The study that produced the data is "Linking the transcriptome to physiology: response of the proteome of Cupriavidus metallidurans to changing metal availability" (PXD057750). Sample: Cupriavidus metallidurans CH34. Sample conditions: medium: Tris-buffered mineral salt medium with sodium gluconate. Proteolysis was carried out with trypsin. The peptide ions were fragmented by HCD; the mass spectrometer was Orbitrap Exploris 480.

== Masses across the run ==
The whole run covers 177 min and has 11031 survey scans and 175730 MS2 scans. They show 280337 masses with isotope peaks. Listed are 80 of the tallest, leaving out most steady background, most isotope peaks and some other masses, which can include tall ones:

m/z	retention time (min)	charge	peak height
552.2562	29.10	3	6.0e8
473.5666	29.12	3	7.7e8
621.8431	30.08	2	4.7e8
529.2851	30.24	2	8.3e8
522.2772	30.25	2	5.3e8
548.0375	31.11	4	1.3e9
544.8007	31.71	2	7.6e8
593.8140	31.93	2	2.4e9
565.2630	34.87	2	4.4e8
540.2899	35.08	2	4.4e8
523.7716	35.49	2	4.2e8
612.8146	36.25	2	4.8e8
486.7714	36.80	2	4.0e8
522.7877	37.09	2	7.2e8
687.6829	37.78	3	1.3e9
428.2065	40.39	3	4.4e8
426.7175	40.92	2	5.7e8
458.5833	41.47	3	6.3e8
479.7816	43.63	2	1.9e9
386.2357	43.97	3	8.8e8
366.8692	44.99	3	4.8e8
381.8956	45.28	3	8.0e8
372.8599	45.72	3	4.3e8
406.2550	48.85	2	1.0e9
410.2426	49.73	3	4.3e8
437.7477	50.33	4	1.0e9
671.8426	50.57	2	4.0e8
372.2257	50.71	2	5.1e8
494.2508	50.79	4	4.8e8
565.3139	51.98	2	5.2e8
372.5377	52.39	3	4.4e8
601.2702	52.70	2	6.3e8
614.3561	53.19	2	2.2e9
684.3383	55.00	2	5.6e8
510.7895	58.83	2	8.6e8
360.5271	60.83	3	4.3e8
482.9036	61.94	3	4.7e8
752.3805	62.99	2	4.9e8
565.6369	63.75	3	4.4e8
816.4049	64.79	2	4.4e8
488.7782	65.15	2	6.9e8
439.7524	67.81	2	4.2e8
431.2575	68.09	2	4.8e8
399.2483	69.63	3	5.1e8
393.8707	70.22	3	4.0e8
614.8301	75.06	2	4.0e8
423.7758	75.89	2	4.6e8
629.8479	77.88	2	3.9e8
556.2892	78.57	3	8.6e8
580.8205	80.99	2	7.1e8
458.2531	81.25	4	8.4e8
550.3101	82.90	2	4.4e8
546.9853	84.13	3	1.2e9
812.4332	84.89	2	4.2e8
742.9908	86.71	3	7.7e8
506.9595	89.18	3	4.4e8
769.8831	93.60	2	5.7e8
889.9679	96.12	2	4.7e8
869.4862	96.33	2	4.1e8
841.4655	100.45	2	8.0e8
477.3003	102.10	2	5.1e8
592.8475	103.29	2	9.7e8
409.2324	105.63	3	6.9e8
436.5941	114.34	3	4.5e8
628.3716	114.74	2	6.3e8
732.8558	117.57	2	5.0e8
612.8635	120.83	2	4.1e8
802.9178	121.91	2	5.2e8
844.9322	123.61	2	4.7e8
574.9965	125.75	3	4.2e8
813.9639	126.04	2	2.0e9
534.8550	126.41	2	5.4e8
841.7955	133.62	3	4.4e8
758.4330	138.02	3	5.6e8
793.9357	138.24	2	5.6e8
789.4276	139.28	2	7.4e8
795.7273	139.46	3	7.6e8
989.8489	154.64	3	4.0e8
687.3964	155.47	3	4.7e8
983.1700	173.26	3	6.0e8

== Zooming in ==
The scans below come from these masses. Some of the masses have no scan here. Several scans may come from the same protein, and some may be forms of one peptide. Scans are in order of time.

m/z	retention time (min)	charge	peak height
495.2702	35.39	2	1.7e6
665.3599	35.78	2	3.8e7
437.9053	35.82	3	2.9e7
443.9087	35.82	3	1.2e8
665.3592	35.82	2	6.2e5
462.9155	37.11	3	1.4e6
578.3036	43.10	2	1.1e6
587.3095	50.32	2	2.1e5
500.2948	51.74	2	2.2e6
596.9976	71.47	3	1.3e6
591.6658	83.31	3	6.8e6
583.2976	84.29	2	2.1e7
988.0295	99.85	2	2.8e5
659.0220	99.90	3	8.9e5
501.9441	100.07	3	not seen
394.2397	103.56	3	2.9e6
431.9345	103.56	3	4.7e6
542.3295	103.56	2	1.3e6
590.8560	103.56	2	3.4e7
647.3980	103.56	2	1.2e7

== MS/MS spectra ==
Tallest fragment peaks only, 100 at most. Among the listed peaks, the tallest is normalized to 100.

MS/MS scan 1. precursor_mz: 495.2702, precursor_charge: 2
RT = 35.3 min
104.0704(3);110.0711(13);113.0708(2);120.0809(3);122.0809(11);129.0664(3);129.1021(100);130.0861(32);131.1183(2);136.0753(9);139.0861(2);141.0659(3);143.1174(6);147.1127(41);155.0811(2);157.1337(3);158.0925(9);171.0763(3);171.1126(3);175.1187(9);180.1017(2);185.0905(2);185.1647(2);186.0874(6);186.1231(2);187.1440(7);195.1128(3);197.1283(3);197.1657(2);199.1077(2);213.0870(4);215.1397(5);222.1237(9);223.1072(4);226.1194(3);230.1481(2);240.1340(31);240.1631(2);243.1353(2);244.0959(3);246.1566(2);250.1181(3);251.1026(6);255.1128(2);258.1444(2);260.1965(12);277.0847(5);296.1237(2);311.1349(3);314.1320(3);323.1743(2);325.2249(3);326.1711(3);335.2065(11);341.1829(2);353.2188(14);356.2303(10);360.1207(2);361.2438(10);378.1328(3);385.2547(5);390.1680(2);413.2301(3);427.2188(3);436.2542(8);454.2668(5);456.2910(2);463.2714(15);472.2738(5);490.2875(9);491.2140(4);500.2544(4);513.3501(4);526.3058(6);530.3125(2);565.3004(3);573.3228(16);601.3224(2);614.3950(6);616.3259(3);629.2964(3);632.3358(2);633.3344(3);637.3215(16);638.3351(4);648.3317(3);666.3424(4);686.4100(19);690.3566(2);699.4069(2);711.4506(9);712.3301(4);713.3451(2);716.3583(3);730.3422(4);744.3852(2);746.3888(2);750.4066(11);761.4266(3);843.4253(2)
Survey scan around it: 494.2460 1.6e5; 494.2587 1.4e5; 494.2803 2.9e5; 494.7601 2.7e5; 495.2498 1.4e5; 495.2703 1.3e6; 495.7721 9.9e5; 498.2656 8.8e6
Sequence: [Gln->pyro-Glu]-QKLM[Oxidation]ETLK (0.99)
From: 30S ribosomal protein S1 (rpsA, Q1LQG8)
Fragment ions:
129.10 y1-H2O
130.09 y1-NH3
147.11 y1
222.12 b2-H2O
223.11 b2-NH3
240.13 b2
260.20 y2
325.22 a3
335.21 b3-H2O
353.22 b3
360.12 int(M[Oxidation]ET-H2O)
361.24 y3
378.13 int(M[Oxidation]ET)
390.17 int(LM[Oxidation]E)
436.25 b4-CH4SO
463.27 prec-CH4SO 2+
472.27 y4-H2O
490.29 y4
491.21 int(LM[Oxidation]ET)
500.25 b4
565.30 b5-CH4SO
573.32 y5-CH4SO
629.30 b5
637.32 y5
666.34 b6-CH4SO
686.41 y6-CH4SO
712.33 b6-H2O
730.34 b6
750.41 y6
843.43 b7

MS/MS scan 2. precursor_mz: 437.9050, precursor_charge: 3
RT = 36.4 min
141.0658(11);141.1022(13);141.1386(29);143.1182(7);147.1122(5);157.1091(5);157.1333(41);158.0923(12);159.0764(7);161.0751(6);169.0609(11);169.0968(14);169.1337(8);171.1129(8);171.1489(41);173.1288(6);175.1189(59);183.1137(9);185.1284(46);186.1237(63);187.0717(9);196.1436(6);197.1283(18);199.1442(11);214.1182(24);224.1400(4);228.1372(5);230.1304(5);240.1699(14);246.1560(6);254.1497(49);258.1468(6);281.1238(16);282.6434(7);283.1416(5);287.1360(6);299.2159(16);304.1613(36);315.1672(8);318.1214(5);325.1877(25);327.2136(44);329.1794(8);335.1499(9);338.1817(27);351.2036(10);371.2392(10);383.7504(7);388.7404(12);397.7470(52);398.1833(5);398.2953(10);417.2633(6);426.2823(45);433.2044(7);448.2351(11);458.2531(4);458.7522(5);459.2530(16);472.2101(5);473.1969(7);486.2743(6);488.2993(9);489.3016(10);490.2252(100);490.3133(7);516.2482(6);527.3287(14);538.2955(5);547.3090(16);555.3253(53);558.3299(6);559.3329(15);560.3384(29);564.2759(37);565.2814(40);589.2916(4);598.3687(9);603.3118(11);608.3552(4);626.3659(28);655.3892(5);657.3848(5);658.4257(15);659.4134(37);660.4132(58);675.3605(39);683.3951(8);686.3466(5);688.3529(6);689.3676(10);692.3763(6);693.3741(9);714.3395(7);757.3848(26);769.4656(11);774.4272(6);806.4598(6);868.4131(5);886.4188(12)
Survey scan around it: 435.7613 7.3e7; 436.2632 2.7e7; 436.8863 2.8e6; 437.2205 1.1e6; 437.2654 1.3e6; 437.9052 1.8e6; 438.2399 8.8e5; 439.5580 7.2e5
Sequence: RAVVEAT[Dehydrated]LGEER (0.90)
From: 30S ribosomal protein S1 (rpsA, Q1LQG8)
Fragment ions:
157.11 y1-H2O
158.09 y1-NH3
175.12 y1
254.15 int(T[Dehydrated]LG)
287.14 y2-NH3
299.22 a3
304.16 y2
325.19 int(AT[Dehydrated]LG)
327.21 b3
426.28 b4
433.20 y3
472.21 y4-H2O
473.20 y4-NH3
490.23 y4
527.33 a5
538.30 b5-NH3
555.33 b5
598.37 a6
603.31 y5
608.36 b6-H2O
626.37 b6
686.35 y6
692.38 b7-NH3
757.38 y7
868.41 y8-H2O
886.42 y8

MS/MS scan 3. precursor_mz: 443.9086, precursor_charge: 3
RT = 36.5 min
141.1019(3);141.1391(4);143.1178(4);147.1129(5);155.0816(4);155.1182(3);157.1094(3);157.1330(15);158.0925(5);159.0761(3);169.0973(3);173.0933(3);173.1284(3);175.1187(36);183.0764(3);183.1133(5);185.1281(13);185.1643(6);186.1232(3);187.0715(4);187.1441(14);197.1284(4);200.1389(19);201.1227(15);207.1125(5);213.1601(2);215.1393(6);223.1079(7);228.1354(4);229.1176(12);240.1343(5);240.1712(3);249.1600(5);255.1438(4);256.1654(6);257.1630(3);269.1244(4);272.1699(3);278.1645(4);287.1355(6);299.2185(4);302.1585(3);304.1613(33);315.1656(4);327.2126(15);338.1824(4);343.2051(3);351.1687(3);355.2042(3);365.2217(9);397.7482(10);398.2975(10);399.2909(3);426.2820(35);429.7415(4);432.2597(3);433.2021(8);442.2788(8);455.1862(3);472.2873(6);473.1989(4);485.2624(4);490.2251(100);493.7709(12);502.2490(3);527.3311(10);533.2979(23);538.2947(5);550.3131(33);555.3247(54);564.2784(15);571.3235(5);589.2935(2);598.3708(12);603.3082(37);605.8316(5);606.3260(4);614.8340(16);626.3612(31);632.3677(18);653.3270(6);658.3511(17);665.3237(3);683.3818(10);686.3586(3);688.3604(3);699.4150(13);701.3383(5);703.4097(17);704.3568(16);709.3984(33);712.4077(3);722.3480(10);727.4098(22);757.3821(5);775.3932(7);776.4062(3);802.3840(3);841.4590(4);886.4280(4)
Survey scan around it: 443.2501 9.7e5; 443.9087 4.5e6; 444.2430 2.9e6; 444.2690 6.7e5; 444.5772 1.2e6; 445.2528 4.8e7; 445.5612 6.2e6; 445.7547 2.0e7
Compared with scan 2, the neutral mass is about 18.01 Da heavier. Shared peaks include that scan's b4, b5, b6, y1, y2, y3, y4 and y5. Moved by the same mass: scan 2's y6 to 704.36, y7 to 775.39.
Sequence: RAVVEATLGEER (0.99)
From: 30S ribosomal protein S1 (rpsA, Q1LQG8)
Fragment ions:
155.08 int(AT-H2O)
157.11 y1-H2O
158.09 y1-NH3
159.08 int(GE-CO)
173.09 int(AT)
175.12 y1
187.07 int(GE)
187.14 int(TL-CO)
197.13 int(TL-H2O)
201.12 int(VE-CO)
215.14 int(TL)
229.12 int(VE)
278.16 b5 2+
287.14 y2-NH3
299.22 a3
302.16 y5 2+
304.16 y2
327.21 b3
355.20 b7-H2O 2+
426.28 b4
433.20 y3
473.20 y4-NH3
490.23 y4
527.33 a5
538.29 b5-NH3
555.32 b5
598.37 a6
603.31 y5
626.36 b6
699.42 a7
704.36 y6
709.40 b7-H2O
727.41 b7
757.38 y7-H2O
775.39 y7
886.43 y8-H2O

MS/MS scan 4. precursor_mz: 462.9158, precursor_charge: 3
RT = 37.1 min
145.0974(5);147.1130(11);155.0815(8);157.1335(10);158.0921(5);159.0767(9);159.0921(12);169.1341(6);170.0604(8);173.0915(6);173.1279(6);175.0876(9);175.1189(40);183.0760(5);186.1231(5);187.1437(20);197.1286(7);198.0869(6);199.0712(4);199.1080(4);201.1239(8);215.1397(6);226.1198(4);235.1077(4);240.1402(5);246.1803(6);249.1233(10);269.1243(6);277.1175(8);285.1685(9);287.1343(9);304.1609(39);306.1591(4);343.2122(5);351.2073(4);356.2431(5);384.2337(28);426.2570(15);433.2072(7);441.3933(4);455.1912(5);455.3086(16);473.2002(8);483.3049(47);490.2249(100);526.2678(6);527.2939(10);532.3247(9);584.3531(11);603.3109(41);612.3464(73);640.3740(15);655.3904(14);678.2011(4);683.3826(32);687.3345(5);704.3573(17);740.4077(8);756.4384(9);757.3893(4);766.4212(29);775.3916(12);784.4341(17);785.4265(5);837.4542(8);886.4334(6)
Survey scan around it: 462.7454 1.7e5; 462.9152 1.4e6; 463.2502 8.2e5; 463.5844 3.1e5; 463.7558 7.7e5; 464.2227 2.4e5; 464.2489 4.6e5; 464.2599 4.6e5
Compared with scan 3, this peptide measures about 57.02 Da heavier. The peaks in common include that scan's y1, y2, y3, y4, y5, y6 and y7. Shifted by that mass: scan 3's b3 to 384.23, b4 to 483.30, b5 to 612.35, b6 to 683.38, b7 to 784.43.
Sequence: [Carbamidomethyl]-RAVVEATLGEER (0.70)
From: 30S ribosomal protein S1 (rpsA, Q1LQG8), if the peptide is right
Fragment ions:
145.10 int(AT-CO)
155.08 int(AT-H2O)
158.09 y1-NH3
173.09 int(AT)
175.12 y1
187.14 int(TL-CO)
197.13 int(TL-H2O)
215.14 int(TL)
285.17 b2
287.13 y2-NH3
304.16 y2
356.24 a3
384.23 b3
433.21 y3
455.31 a4
473.20 y4-NH3
483.30 b4
490.22 y4
584.35 a5
603.31 y5
612.35 b5
655.39 a6
683.38 b6
687.33 y6-NH3
704.36 y6
756.44 a7
757.39 y7-H2O
766.42 b7-H2O
775.39 y7
784.43 b7
886.43 y8-H2O

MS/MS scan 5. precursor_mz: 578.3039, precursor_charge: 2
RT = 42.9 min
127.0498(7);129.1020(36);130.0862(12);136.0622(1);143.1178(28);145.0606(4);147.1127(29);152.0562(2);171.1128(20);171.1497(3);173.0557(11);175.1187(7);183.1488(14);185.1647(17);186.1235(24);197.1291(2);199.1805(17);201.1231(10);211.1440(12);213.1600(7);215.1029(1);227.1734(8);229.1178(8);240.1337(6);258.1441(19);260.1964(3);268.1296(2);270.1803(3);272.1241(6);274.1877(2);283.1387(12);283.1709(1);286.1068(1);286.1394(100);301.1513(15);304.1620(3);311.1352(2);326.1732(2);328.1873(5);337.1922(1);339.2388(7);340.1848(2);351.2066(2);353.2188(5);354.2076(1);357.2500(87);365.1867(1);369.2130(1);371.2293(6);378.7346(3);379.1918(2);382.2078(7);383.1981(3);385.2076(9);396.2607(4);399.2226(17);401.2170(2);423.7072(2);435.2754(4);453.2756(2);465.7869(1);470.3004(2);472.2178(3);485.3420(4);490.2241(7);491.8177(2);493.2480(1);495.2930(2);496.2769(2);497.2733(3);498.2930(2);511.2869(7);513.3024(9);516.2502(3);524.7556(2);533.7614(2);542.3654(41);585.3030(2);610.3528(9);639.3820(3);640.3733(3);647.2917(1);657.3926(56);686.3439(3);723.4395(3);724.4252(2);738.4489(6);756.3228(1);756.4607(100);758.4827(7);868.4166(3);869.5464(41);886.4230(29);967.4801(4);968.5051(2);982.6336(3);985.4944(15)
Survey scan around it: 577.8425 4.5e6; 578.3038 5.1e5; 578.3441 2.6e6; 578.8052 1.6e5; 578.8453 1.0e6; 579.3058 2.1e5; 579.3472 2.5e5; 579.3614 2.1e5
Sequence: AVVEAT[Dehydrated]LGEER (0.35)
From: 30S ribosomal protein S1 (rpsA, Q1LQG8), if the peptide is right
Fragment ions:
143.12 a2
171.11 b2
175.12 y1
270.18 b3
304.16 y2
371.23 a4
379.19 y7 2+
399.22 b4
472.22 y4-H2O
490.22 y4
493.25 y9 2+
585.30 y5-H2O
686.34 y6
868.42 y8-H2O
886.42 y8
967.48 y9-H2O
985.49 y9

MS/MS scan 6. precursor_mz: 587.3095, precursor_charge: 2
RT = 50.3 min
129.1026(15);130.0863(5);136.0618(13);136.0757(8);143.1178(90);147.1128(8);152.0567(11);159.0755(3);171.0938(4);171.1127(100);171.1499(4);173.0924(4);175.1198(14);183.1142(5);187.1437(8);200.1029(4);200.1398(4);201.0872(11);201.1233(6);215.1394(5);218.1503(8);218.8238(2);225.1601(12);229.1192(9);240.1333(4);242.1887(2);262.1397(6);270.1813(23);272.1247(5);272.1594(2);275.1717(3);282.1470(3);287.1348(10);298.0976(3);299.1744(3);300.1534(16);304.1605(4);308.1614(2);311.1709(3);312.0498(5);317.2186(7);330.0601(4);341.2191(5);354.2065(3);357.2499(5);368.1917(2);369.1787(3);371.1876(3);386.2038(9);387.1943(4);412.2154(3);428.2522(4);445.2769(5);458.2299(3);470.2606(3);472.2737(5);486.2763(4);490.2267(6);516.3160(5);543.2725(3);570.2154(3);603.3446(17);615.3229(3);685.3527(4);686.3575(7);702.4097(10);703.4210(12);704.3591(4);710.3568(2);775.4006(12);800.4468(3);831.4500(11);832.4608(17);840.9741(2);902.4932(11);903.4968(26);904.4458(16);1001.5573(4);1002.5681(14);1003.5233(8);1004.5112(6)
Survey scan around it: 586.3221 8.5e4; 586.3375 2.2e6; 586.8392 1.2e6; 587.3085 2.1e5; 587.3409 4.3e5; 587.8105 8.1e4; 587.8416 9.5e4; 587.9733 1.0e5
Compared with scan 3, this peptide measures about 156.10 Da lighter. Recurring here: scan 3's y1, y2, y4, y6 and y7. Moved by the same mass: that scan's b3 to 171.11 (b2 here), b4 to 270.18 (b3 here), b6 to 470.26 (b5 here).
Sequence: AVVEATLGEER (0.99)
From: 30S ribosomal protein S1 (rpsA, Q1LQG8)
Fragment ions:
143.12 a2
171.11 b2
173.09 int(AT)
175.12 y1
187.14 int(TL-CO)
201.09 int(EA)
201.12 int(VE-CO)
215.14 int(TL)
229.12 int(VE)
242.19 a3
270.18 b3
272.16 int(TLG)
282.15 int(VEA-H2O)
287.13 y2-NH3
300.15 int(VEA)
304.16 y2
470.26 b5
490.23 y4
543.27 y10-NH3 2+
686.36 y6-H2O
704.36 y6
775.40 y7
904.45 y8
1003.52 y9

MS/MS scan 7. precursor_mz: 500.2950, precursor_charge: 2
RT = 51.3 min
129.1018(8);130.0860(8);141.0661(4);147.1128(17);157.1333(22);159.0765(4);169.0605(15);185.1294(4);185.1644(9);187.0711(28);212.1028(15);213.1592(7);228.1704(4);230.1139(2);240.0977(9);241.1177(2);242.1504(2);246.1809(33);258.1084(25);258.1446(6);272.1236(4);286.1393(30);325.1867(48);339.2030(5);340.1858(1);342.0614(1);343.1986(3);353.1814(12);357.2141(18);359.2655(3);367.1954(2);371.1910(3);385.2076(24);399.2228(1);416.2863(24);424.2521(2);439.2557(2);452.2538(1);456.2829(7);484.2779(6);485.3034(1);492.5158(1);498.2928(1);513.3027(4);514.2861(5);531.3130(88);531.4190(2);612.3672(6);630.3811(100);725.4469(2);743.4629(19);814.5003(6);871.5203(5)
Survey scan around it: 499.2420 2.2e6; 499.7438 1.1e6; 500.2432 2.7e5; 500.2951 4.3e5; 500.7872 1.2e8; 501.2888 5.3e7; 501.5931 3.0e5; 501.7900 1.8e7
Sequence: EGAIVNGIVK (0.99)
From: 30S ribosomal protein S1 (rpsA, Q1LQG8)
Fragment ions:
129.10 y1-H2O
130.09 y1-NH3
147.11 y1
159.08 a2
169.06 b2-H2O
187.07 b2
228.17 y2-H2O
230.11 a3
240.10 b3-H2O
242.15 int(GAI)
246.18 y2
258.11 b3
343.20 a4
353.18 b4-H2O
359.27 y3
371.19 b4
416.29 y4
452.25 b5-H2O
513.30 y5-NH3
612.37 y6-NH3

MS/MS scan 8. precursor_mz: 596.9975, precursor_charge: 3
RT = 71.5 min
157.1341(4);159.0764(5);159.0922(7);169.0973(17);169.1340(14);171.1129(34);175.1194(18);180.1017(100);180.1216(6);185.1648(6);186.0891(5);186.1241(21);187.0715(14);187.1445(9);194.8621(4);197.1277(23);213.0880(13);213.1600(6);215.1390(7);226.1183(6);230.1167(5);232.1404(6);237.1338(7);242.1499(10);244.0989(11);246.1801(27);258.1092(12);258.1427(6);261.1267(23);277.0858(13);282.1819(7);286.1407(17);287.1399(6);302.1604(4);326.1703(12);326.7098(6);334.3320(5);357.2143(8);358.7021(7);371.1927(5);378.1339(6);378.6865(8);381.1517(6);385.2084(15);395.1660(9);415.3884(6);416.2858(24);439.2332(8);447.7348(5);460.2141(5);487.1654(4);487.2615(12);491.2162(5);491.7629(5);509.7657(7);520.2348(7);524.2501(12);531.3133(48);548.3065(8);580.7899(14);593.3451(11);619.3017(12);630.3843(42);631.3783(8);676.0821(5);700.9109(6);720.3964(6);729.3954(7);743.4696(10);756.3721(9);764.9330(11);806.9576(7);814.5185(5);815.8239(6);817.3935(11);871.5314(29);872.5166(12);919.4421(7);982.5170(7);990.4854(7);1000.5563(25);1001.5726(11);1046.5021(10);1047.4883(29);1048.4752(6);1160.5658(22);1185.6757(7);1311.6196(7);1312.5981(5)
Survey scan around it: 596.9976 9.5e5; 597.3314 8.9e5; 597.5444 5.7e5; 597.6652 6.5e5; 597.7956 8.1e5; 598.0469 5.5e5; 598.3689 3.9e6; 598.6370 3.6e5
Compared with scan 7, this peptide measures about 789.40 Da heavier. The peaks in common include that scan's y2 and y4. Moved by the same mass: scan 7's b3 to 1047.49 (b9 here), b4 to 1160.57 (b10 here).
Sequence: LM[Oxidation]ETLK[Carboxymethyl]EGAIVNGIVK (0.55)
From: 30S ribosomal protein S1 (rpsA, Q1LQG8), if the peptide is right
Fragment ions:
197.13 b2-CH4SO
246.18 y2
261.13 b2
326.17 b3-CH4SO
416.29 y4
491.22 b4
524.25 b9 2+
580.79 b10 2+
593.35 y11 2+
764.93 y14 2+
919.44 b7
1047.49 b9
1160.57 b10
1185.68 y11

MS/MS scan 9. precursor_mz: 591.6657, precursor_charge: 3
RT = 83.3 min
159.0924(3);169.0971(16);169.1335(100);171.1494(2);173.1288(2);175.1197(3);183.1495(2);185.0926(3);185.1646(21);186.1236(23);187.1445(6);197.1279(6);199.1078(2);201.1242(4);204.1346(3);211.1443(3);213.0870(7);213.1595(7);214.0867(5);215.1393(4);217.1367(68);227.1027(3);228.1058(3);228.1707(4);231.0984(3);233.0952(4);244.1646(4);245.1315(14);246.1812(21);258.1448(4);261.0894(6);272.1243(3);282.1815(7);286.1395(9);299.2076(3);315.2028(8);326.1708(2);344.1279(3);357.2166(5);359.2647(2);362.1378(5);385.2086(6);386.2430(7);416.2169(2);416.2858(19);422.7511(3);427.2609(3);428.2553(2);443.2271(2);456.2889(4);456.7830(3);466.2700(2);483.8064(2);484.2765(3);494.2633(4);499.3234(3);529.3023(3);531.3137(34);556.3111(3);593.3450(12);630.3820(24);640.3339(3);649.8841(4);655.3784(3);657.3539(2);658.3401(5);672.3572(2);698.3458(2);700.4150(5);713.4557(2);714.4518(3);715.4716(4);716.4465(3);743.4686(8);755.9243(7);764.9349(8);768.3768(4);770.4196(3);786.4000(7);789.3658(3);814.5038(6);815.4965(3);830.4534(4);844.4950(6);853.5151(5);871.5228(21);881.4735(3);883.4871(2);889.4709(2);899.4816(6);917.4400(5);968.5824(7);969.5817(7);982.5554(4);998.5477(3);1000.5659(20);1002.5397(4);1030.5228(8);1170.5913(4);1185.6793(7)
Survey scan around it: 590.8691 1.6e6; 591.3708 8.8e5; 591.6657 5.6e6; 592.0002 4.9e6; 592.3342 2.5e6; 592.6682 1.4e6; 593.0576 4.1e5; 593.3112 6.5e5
Sequence: no reliable match

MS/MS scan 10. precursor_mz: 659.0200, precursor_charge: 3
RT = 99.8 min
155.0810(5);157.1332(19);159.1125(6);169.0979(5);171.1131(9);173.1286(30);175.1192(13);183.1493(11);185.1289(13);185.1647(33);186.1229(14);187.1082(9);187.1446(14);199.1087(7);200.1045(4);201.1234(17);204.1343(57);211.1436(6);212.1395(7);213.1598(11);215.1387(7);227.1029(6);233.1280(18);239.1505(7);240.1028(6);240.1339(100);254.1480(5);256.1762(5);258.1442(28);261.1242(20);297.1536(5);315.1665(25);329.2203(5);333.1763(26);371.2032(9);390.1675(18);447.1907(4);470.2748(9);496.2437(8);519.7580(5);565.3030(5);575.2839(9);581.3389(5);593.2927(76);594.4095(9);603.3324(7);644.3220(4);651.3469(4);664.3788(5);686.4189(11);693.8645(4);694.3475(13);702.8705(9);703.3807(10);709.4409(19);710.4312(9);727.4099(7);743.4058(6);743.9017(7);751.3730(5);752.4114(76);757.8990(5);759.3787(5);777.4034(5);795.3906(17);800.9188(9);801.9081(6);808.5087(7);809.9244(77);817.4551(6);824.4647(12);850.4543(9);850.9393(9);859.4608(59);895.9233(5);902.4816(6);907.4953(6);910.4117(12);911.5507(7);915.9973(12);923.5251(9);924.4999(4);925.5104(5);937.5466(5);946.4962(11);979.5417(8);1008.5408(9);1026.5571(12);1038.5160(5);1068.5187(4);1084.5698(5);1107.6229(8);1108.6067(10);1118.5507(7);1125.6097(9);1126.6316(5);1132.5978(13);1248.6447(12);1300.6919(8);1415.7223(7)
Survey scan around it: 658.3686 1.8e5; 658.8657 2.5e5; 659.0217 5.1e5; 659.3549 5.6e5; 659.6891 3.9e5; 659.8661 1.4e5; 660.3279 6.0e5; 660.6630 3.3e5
Sequence: GSLVDVRPIKDTTPYEGK (0.99)
From: 30S ribosomal protein S1 (rpsA, Q1LQG8)
Fragment ions:
171.11 int(TP-CO)
173.13 int(SL-CO)
183.15 int(PI-CO)
185.16 int(LV-CO)
186.12 y2-H2O
187.11 y2-NH3
199.11 int(TP)
201.12 int(SL)
204.13 y2
211.14 int(PI)
213.16 int(LV)
233.13 int(PY-CO)
240.13 b3-H2O
256.18 int(VR)
258.14 b3
261.12 int(PY)
297.15 y5 2+
315.17 y3-H2O
333.18 y3
371.20 int(DVR)
390.17 int(PYE)
447.19 int(PYEG)
470.27 int(VDVR)
496.24 y4
519.76 y9 2+
575.28 y5-H2O
593.29 y5
693.86 y12-H2O 2+
694.35 y6
702.87 y12 2+
727.41 b7
743.41 y13-H2O 2+
743.90 y13-NH3 2+
752.41 y13 2+
795.39 y7
800.92 y14-H2O 2+
809.92 y14 2+
824.46 b8
850.45 y15-H2O 2+
850.94 y15-NH3 2+
859.46 y15 2+
907.50 y16-NH3 2+
910.41 y8
916.00 y16 2+
937.55 b9
1038.52 y9
1248.64 y11

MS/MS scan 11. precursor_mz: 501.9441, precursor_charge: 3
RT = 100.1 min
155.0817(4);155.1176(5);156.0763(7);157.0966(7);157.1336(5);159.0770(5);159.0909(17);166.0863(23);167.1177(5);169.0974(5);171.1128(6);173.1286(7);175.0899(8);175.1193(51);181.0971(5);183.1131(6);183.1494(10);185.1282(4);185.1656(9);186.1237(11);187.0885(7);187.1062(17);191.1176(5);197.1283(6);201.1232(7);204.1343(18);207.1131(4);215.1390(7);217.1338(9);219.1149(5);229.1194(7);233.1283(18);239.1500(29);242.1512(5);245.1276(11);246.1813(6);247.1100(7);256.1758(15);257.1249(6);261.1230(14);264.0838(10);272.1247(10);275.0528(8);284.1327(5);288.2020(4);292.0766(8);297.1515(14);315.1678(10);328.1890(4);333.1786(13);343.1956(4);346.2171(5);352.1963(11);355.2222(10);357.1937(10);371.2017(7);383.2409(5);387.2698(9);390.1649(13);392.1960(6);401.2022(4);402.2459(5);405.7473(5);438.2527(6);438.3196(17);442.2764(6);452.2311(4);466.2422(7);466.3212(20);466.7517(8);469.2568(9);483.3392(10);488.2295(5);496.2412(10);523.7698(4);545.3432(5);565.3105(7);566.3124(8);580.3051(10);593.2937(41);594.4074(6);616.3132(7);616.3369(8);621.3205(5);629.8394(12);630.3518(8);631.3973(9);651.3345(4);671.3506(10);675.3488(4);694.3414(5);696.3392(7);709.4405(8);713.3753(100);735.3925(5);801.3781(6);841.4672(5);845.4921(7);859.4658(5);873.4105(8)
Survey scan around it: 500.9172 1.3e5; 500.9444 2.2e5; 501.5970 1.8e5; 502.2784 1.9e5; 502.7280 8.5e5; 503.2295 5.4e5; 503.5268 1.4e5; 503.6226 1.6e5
Compared with scan 10, the neutral mass is about 471.23 Da lighter. Shared peaks include that scan's y2, y3, y4, y5, y5 2+ and y6. Shifted by that mass: scan 10's b7 to 256.18 (b2 here), b9 to 466.32 (b4 here).
Sequence: VRPIKDTTPYEGK (0.99)
From: 30S ribosomal protein S1 (rpsA, Q1LQG8)
Fragment ions:
186.12 y2-H2O
187.11 y2-NH3
204.13 y2
239.15 b2-NH3
256.18 b2
297.15 y5 2+
315.17 y3-H2O
333.18 y3
346.22 b6-H2O 2+
355.22 b6 2+
390.16 int(PYE)
405.75 b7 2+
438.32 a4
466.32 b4
496.24 y4
593.29 y5
594.41 b5
616.31 y11-NH3 2+
694.34 y6
709.44 b6

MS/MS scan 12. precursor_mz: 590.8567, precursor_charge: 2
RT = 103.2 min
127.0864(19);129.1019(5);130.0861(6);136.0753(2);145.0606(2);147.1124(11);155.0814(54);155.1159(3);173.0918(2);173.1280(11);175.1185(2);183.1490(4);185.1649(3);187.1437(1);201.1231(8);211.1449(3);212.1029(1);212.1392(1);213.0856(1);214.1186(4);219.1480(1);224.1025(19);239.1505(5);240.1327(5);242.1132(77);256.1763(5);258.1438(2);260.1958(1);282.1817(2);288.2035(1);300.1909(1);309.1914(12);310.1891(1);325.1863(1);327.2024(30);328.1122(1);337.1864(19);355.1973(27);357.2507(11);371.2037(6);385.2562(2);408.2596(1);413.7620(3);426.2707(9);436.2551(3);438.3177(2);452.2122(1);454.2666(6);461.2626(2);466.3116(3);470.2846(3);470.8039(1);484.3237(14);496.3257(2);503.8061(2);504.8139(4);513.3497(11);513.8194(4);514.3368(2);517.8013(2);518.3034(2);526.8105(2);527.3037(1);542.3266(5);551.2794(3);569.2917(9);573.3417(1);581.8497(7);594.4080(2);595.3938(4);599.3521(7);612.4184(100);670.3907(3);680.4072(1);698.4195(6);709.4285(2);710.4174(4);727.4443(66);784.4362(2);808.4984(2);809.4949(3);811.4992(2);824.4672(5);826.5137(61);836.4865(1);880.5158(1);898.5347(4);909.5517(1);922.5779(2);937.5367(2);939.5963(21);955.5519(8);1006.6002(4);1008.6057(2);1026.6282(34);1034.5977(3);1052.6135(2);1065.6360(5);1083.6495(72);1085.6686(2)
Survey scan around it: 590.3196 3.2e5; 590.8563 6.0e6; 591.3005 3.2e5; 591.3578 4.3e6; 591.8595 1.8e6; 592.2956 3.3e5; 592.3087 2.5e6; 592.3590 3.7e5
Sequence: PGSLVDVRPIK (0.99)
From: 30S ribosomal protein S1 (rpsA, Q1LQG8)
Fragment ions:
127.09 a2
129.10 y1-H2O
130.09 y1-NH3
145.06 int(GS)
147.11 y1
155.08 b2
173.13 int(SL-CO)
183.15 int(PI-CO)
201.12 int(SL)
211.14 int(PI)
214.12 a3
224.10 b3-H2O
240.13 int(GSL-H2O)
242.11 b3
256.18 int(VR)
258.14 int(GSL)
260.20 y2
282.18 int(SLV-H2O)
300.19 int(SLV)
327.20 a4
337.19 b4-H2O
355.20 b4
357.25 y3
371.20 int(DVR)
413.76 y7 2+
426.27 a5
436.26 b5-H2O
454.27 b5
461.26 b9 2+
466.31 int(VRPI)
496.33 y4-NH3
504.81 y9-H2O 2+
513.35 y4
513.82 y9 2+
517.80 b10 2+
518.30 b10 2+ isotope
542.33 y10 2+
551.28 b6-H2O
569.29 b6
581.85 prec-H2O 2+
595.39 y5-NH3
612.42 y5
709.43 y6-H2O
710.42 y6-NH3
727.44 y6
808.50 y7-H2O
824.47 b8
826.51 y7
922.58 y8-NH3
939.60 y8
1006.60 a10
1026.63 y9
1034.60 b10
1065.64 y10-H2O
1083.65 y10

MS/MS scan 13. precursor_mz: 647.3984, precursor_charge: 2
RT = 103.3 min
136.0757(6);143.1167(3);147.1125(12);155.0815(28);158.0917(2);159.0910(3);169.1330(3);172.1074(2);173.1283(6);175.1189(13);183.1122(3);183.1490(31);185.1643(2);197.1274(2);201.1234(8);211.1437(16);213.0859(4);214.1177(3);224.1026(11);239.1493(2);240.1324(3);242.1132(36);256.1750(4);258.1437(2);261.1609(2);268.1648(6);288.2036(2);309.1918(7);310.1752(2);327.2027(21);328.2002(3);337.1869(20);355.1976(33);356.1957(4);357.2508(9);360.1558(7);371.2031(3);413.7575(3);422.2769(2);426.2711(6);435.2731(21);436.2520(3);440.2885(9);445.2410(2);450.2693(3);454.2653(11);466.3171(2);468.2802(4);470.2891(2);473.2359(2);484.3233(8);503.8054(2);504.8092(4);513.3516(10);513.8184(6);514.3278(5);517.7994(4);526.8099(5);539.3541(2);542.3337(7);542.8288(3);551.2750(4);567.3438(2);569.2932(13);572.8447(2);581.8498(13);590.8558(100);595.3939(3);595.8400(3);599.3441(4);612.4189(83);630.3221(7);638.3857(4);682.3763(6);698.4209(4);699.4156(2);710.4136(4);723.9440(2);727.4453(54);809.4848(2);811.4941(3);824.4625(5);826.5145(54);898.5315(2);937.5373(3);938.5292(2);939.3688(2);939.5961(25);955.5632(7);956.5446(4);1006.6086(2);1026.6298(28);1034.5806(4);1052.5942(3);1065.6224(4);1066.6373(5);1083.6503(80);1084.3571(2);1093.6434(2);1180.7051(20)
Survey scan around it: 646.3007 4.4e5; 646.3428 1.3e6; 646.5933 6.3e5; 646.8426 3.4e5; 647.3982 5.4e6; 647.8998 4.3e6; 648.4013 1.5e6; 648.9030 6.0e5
Compared with scan 12, the neutral mass is about 113.08 Da heavier. The two peak together, so the shorter may have broken off the longer in the ion source. Shared peaks include that scan's y6, y7, y7 2+, y8, y9, y9 2+, y10 and y10 2+. Shifted by that mass: scan 12's b2 to 268.16 (b3 here), b3 to 355.20 (b4 here), b4 to 468.28 (b5 here), b5 to 567.34 (b6 here), b6 to 682.38 (b7 here).
Sequence: LPGSLVDVRPIK (0.99)
From: 30S ribosomal protein S1 (rpsA, Q1LQG8)
Fragment ions:
147.11 y1
155.08 int(PG)
173.13 int(SL-CO)
183.11 int(SL-H2O)
183.15 a2
201.12 int(SL)
211.14 b2
224.10 int(PGS-H2O)
240.13 int(GSL-H2O)
242.11 int(PGS)
256.18 int(VR)
258.14 int(GSL)
268.16 b3
327.20 a4
337.19 b4-H2O
355.20 b4
357.25 y3
371.20 int(DVR)
413.76 y7 2+
440.29 a5
450.27 b5-H2O
454.27 int(PGSLV)
468.28 b5
504.81 y9-H2O 2+
513.35 y4
513.82 y9 2+
517.80 b10 2+
539.35 a6
542.33 y10 2+
567.34 b6
569.29 int(PGSLVD)
581.85 y11-H2O 2+
590.86 y11 2+
595.39 y5-NH3
612.42 y5
638.39 prec-H2O 2+
682.38 b7
710.41 y6-NH3
727.45 y6
809.48 y7-NH3
826.51 y7
937.54 b9
939.60 y8
1026.63 y9
1083.65 y10
1180.71 y11

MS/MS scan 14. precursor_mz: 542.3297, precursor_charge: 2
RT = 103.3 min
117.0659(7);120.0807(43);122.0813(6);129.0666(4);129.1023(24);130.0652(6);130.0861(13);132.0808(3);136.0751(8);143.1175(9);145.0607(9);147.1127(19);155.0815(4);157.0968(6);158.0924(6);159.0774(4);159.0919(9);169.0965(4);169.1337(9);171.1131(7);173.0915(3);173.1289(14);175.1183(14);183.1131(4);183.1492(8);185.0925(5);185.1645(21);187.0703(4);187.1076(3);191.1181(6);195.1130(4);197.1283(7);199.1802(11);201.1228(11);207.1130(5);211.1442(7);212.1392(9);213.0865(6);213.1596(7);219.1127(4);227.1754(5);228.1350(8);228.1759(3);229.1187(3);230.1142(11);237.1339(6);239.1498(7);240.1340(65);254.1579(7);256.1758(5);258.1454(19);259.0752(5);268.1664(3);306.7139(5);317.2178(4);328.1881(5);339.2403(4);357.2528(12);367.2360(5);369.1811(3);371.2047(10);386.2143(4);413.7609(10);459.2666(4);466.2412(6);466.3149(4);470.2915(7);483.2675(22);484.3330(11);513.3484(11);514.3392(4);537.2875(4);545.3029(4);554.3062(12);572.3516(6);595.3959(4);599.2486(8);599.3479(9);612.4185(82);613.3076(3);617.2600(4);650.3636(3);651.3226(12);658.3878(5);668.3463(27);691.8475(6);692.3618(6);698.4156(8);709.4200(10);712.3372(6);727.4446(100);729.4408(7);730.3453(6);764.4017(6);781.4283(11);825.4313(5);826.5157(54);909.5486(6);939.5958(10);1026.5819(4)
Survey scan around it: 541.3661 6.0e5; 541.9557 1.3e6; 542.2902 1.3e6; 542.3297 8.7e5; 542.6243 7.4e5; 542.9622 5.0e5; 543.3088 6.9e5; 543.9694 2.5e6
Compared with scan 12, the neutral mass is about 97.05 Da lighter. The two peak together, so the shorter may have broken off the longer in the ion source. The peaks in common include scan 12's y1, y3, y4, y5, y6, y7, y7 2+ and y8. Shifted by that mass: that scan's b3 to 145.06 (b2 here), b4 to 258.15 (b3 here).
Sequence: GSLVDVRPIK (0.99)
From: 30S ribosomal protein S1 (rpsA, Q1LQG8)
Fragment ions:
117.07 a2
129.10 y1-H2O
130.09 y1-NH3
145.06 b2
147.11 y1
240.13 b3-H2O
258.15 b3
306.71 y5 2+
328.19 int(LVD)
339.24 y3-H2O
357.25 y3
371.20 int(DVR)
413.76 y7 2+
466.31 int(VRPI)
513.35 y4
595.40 y5-NH3
612.42 y5
727.44 y6
826.52 y7
939.60 y8

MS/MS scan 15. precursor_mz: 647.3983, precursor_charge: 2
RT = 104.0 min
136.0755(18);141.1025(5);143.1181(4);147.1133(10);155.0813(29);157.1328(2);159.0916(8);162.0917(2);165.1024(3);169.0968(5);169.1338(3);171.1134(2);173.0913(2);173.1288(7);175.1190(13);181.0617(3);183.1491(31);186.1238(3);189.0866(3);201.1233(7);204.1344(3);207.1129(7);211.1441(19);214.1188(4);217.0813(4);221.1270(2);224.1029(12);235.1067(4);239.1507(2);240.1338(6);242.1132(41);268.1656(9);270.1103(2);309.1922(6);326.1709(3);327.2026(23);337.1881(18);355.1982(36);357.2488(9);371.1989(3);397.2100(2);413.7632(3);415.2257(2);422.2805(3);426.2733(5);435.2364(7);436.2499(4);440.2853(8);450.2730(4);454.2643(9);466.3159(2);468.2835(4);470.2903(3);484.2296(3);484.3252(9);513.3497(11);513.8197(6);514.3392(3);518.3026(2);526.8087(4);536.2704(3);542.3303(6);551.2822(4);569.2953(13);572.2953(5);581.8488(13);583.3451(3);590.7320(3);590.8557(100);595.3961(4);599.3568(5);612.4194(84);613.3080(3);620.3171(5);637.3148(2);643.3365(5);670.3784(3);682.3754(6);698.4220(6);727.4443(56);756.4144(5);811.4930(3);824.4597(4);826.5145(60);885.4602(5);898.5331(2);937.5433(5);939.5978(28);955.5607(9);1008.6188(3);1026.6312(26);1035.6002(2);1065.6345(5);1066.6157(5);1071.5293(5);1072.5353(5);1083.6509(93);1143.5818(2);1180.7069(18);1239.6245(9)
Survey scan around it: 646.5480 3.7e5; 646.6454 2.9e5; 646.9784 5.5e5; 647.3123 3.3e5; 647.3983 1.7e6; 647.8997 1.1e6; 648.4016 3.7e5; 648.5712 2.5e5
The same precursor as scan 13. Recurring here: scan 13's y7 2+, y8, y9, y9 2+, y10, y10 2+, y11 and y11 2+.
Sequence: LPGSLVDVRPIK (0.99)
From: 30S ribosomal protein S1 (rpsA, Q1LQG8)
Fragment ions:
147.11 y1
155.08 int(PG)
173.13 int(SL-CO)
183.15 a2
201.12 int(SL)
211.14 b2
224.10 int(PGS-H2O)
242.11 int(PGS)
268.17 b3
327.20 a4
337.19 b4-H2O
355.20 b4
357.25 y3
413.76 y7 2+
440.29 a5
450.27 b5-H2O
454.26 int(PGSLV)
466.32 int(VRPI)
468.28 b5
513.35 y4
513.82 y9 2+
542.33 y10 2+
569.30 int(PGSLVD)
581.85 y11-H2O 2+
590.86 y11 2+
595.40 y5-NH3
612.42 y5
682.38 b7
727.44 y6
826.51 y7
937.54 b9
939.60 y8
1008.62 y9-H2O
1026.63 y9
1065.63 y10-H2O
1066.62 y10-NH3
1083.65 y10
1180.71 y11

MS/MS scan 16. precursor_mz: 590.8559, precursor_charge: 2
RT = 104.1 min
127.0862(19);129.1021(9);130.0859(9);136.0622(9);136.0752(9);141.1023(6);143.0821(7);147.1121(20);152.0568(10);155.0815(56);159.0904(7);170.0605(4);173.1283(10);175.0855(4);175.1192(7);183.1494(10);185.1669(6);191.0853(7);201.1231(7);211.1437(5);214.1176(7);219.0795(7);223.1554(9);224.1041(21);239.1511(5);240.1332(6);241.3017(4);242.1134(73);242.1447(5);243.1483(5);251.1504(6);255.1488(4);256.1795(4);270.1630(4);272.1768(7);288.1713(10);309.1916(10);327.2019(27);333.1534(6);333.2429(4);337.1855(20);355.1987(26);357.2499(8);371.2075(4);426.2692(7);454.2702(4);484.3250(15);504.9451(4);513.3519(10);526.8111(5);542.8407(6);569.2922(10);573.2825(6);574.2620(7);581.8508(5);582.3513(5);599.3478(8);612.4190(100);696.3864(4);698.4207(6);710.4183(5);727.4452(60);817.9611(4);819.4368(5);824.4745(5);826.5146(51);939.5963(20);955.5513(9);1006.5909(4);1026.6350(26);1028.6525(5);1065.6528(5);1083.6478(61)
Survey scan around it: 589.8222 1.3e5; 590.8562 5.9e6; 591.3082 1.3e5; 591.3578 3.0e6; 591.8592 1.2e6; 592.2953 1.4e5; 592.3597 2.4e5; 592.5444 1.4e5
The same precursor as scan 12. The peaks in common include scan 12's y3, y4, y5, y6, y7, y8, y9 and y10.
Sequence: PGSLVDVRPIK (0.99)
From: 30S ribosomal protein S1 (rpsA, Q1LQG8)
Fragment ions:
127.09 a2
129.10 y1-H2O
130.09 y1-NH3
147.11 y1
155.08 b2
173.13 int(SL-CO)
183.15 int(PI-CO)
201.12 int(SL)
211.14 int(PI)
214.12 a3
224.10 b3-H2O
242.11 b3
327.20 a4
337.19 b4-H2O
355.20 b4
357.25 y3
426.27 a5
454.27 b5
513.35 y4
569.29 b6
581.85 prec-H2O 2+
582.35 prec-NH3 2+
612.42 y5
710.42 y6-NH3
727.45 y6
824.47 b8
826.51 y7
939.60 y8
1026.64 y9
1065.65 y10-H2O
1083.65 y10

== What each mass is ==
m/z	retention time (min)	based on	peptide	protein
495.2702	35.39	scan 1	[Gln->pyro-Glu]-QKLM[Oxidation]ETLK	rpsA
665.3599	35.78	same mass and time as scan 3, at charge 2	RAVVEATLGEER	rpsA
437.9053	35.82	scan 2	RAVVEAT[Dehydrated]LGEER	rpsA
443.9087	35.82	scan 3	RAVVEATLGEER	rpsA
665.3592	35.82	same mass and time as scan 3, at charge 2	RAVVEATLGEER	rpsA
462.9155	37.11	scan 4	[Carbamidomethyl]-RAVVEATLGEER (uncertain)	rpsA, if the peptide is right
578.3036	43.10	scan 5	AVVEAT[Dehydrated]LGEER (only a guess)	rpsA, if the peptide is right
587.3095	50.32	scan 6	AVVEATLGEER	rpsA
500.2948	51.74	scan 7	EGAIVNGIVK	rpsA
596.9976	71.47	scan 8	LM[Oxidation]ETLK[Carboxymethyl]EGAIVNGIVK (uncertain)	rpsA, if the peptide is right
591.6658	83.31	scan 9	unknown	-
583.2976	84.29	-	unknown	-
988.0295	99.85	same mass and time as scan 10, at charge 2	GSLVDVRPIKDTTPYEGK	rpsA
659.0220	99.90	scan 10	GSLVDVRPIKDTTPYEGK	rpsA
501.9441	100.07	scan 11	VRPIKDTTPYEGK	rpsA
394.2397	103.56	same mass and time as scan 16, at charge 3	PGSLVDVRPIK	rpsA
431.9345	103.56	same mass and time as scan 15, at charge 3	LPGSLVDVRPIK	rpsA
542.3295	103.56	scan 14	GSLVDVRPIK	rpsA
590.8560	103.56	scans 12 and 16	PGSLVDVRPIK	rpsA
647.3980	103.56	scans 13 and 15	LPGSLVDVRPIK	rpsA

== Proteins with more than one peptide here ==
- Scans 1, 2, 3, 6, 7, 10, 11, 12, 13, 14, 15 and 16: 9 peptides of 30S ribosomal protein S1 (rpsA, Q1LQG8). These scans cover residues 136-155 and 176-205 of its 564 residues. Scans 4, 5 and 8 may belong here too.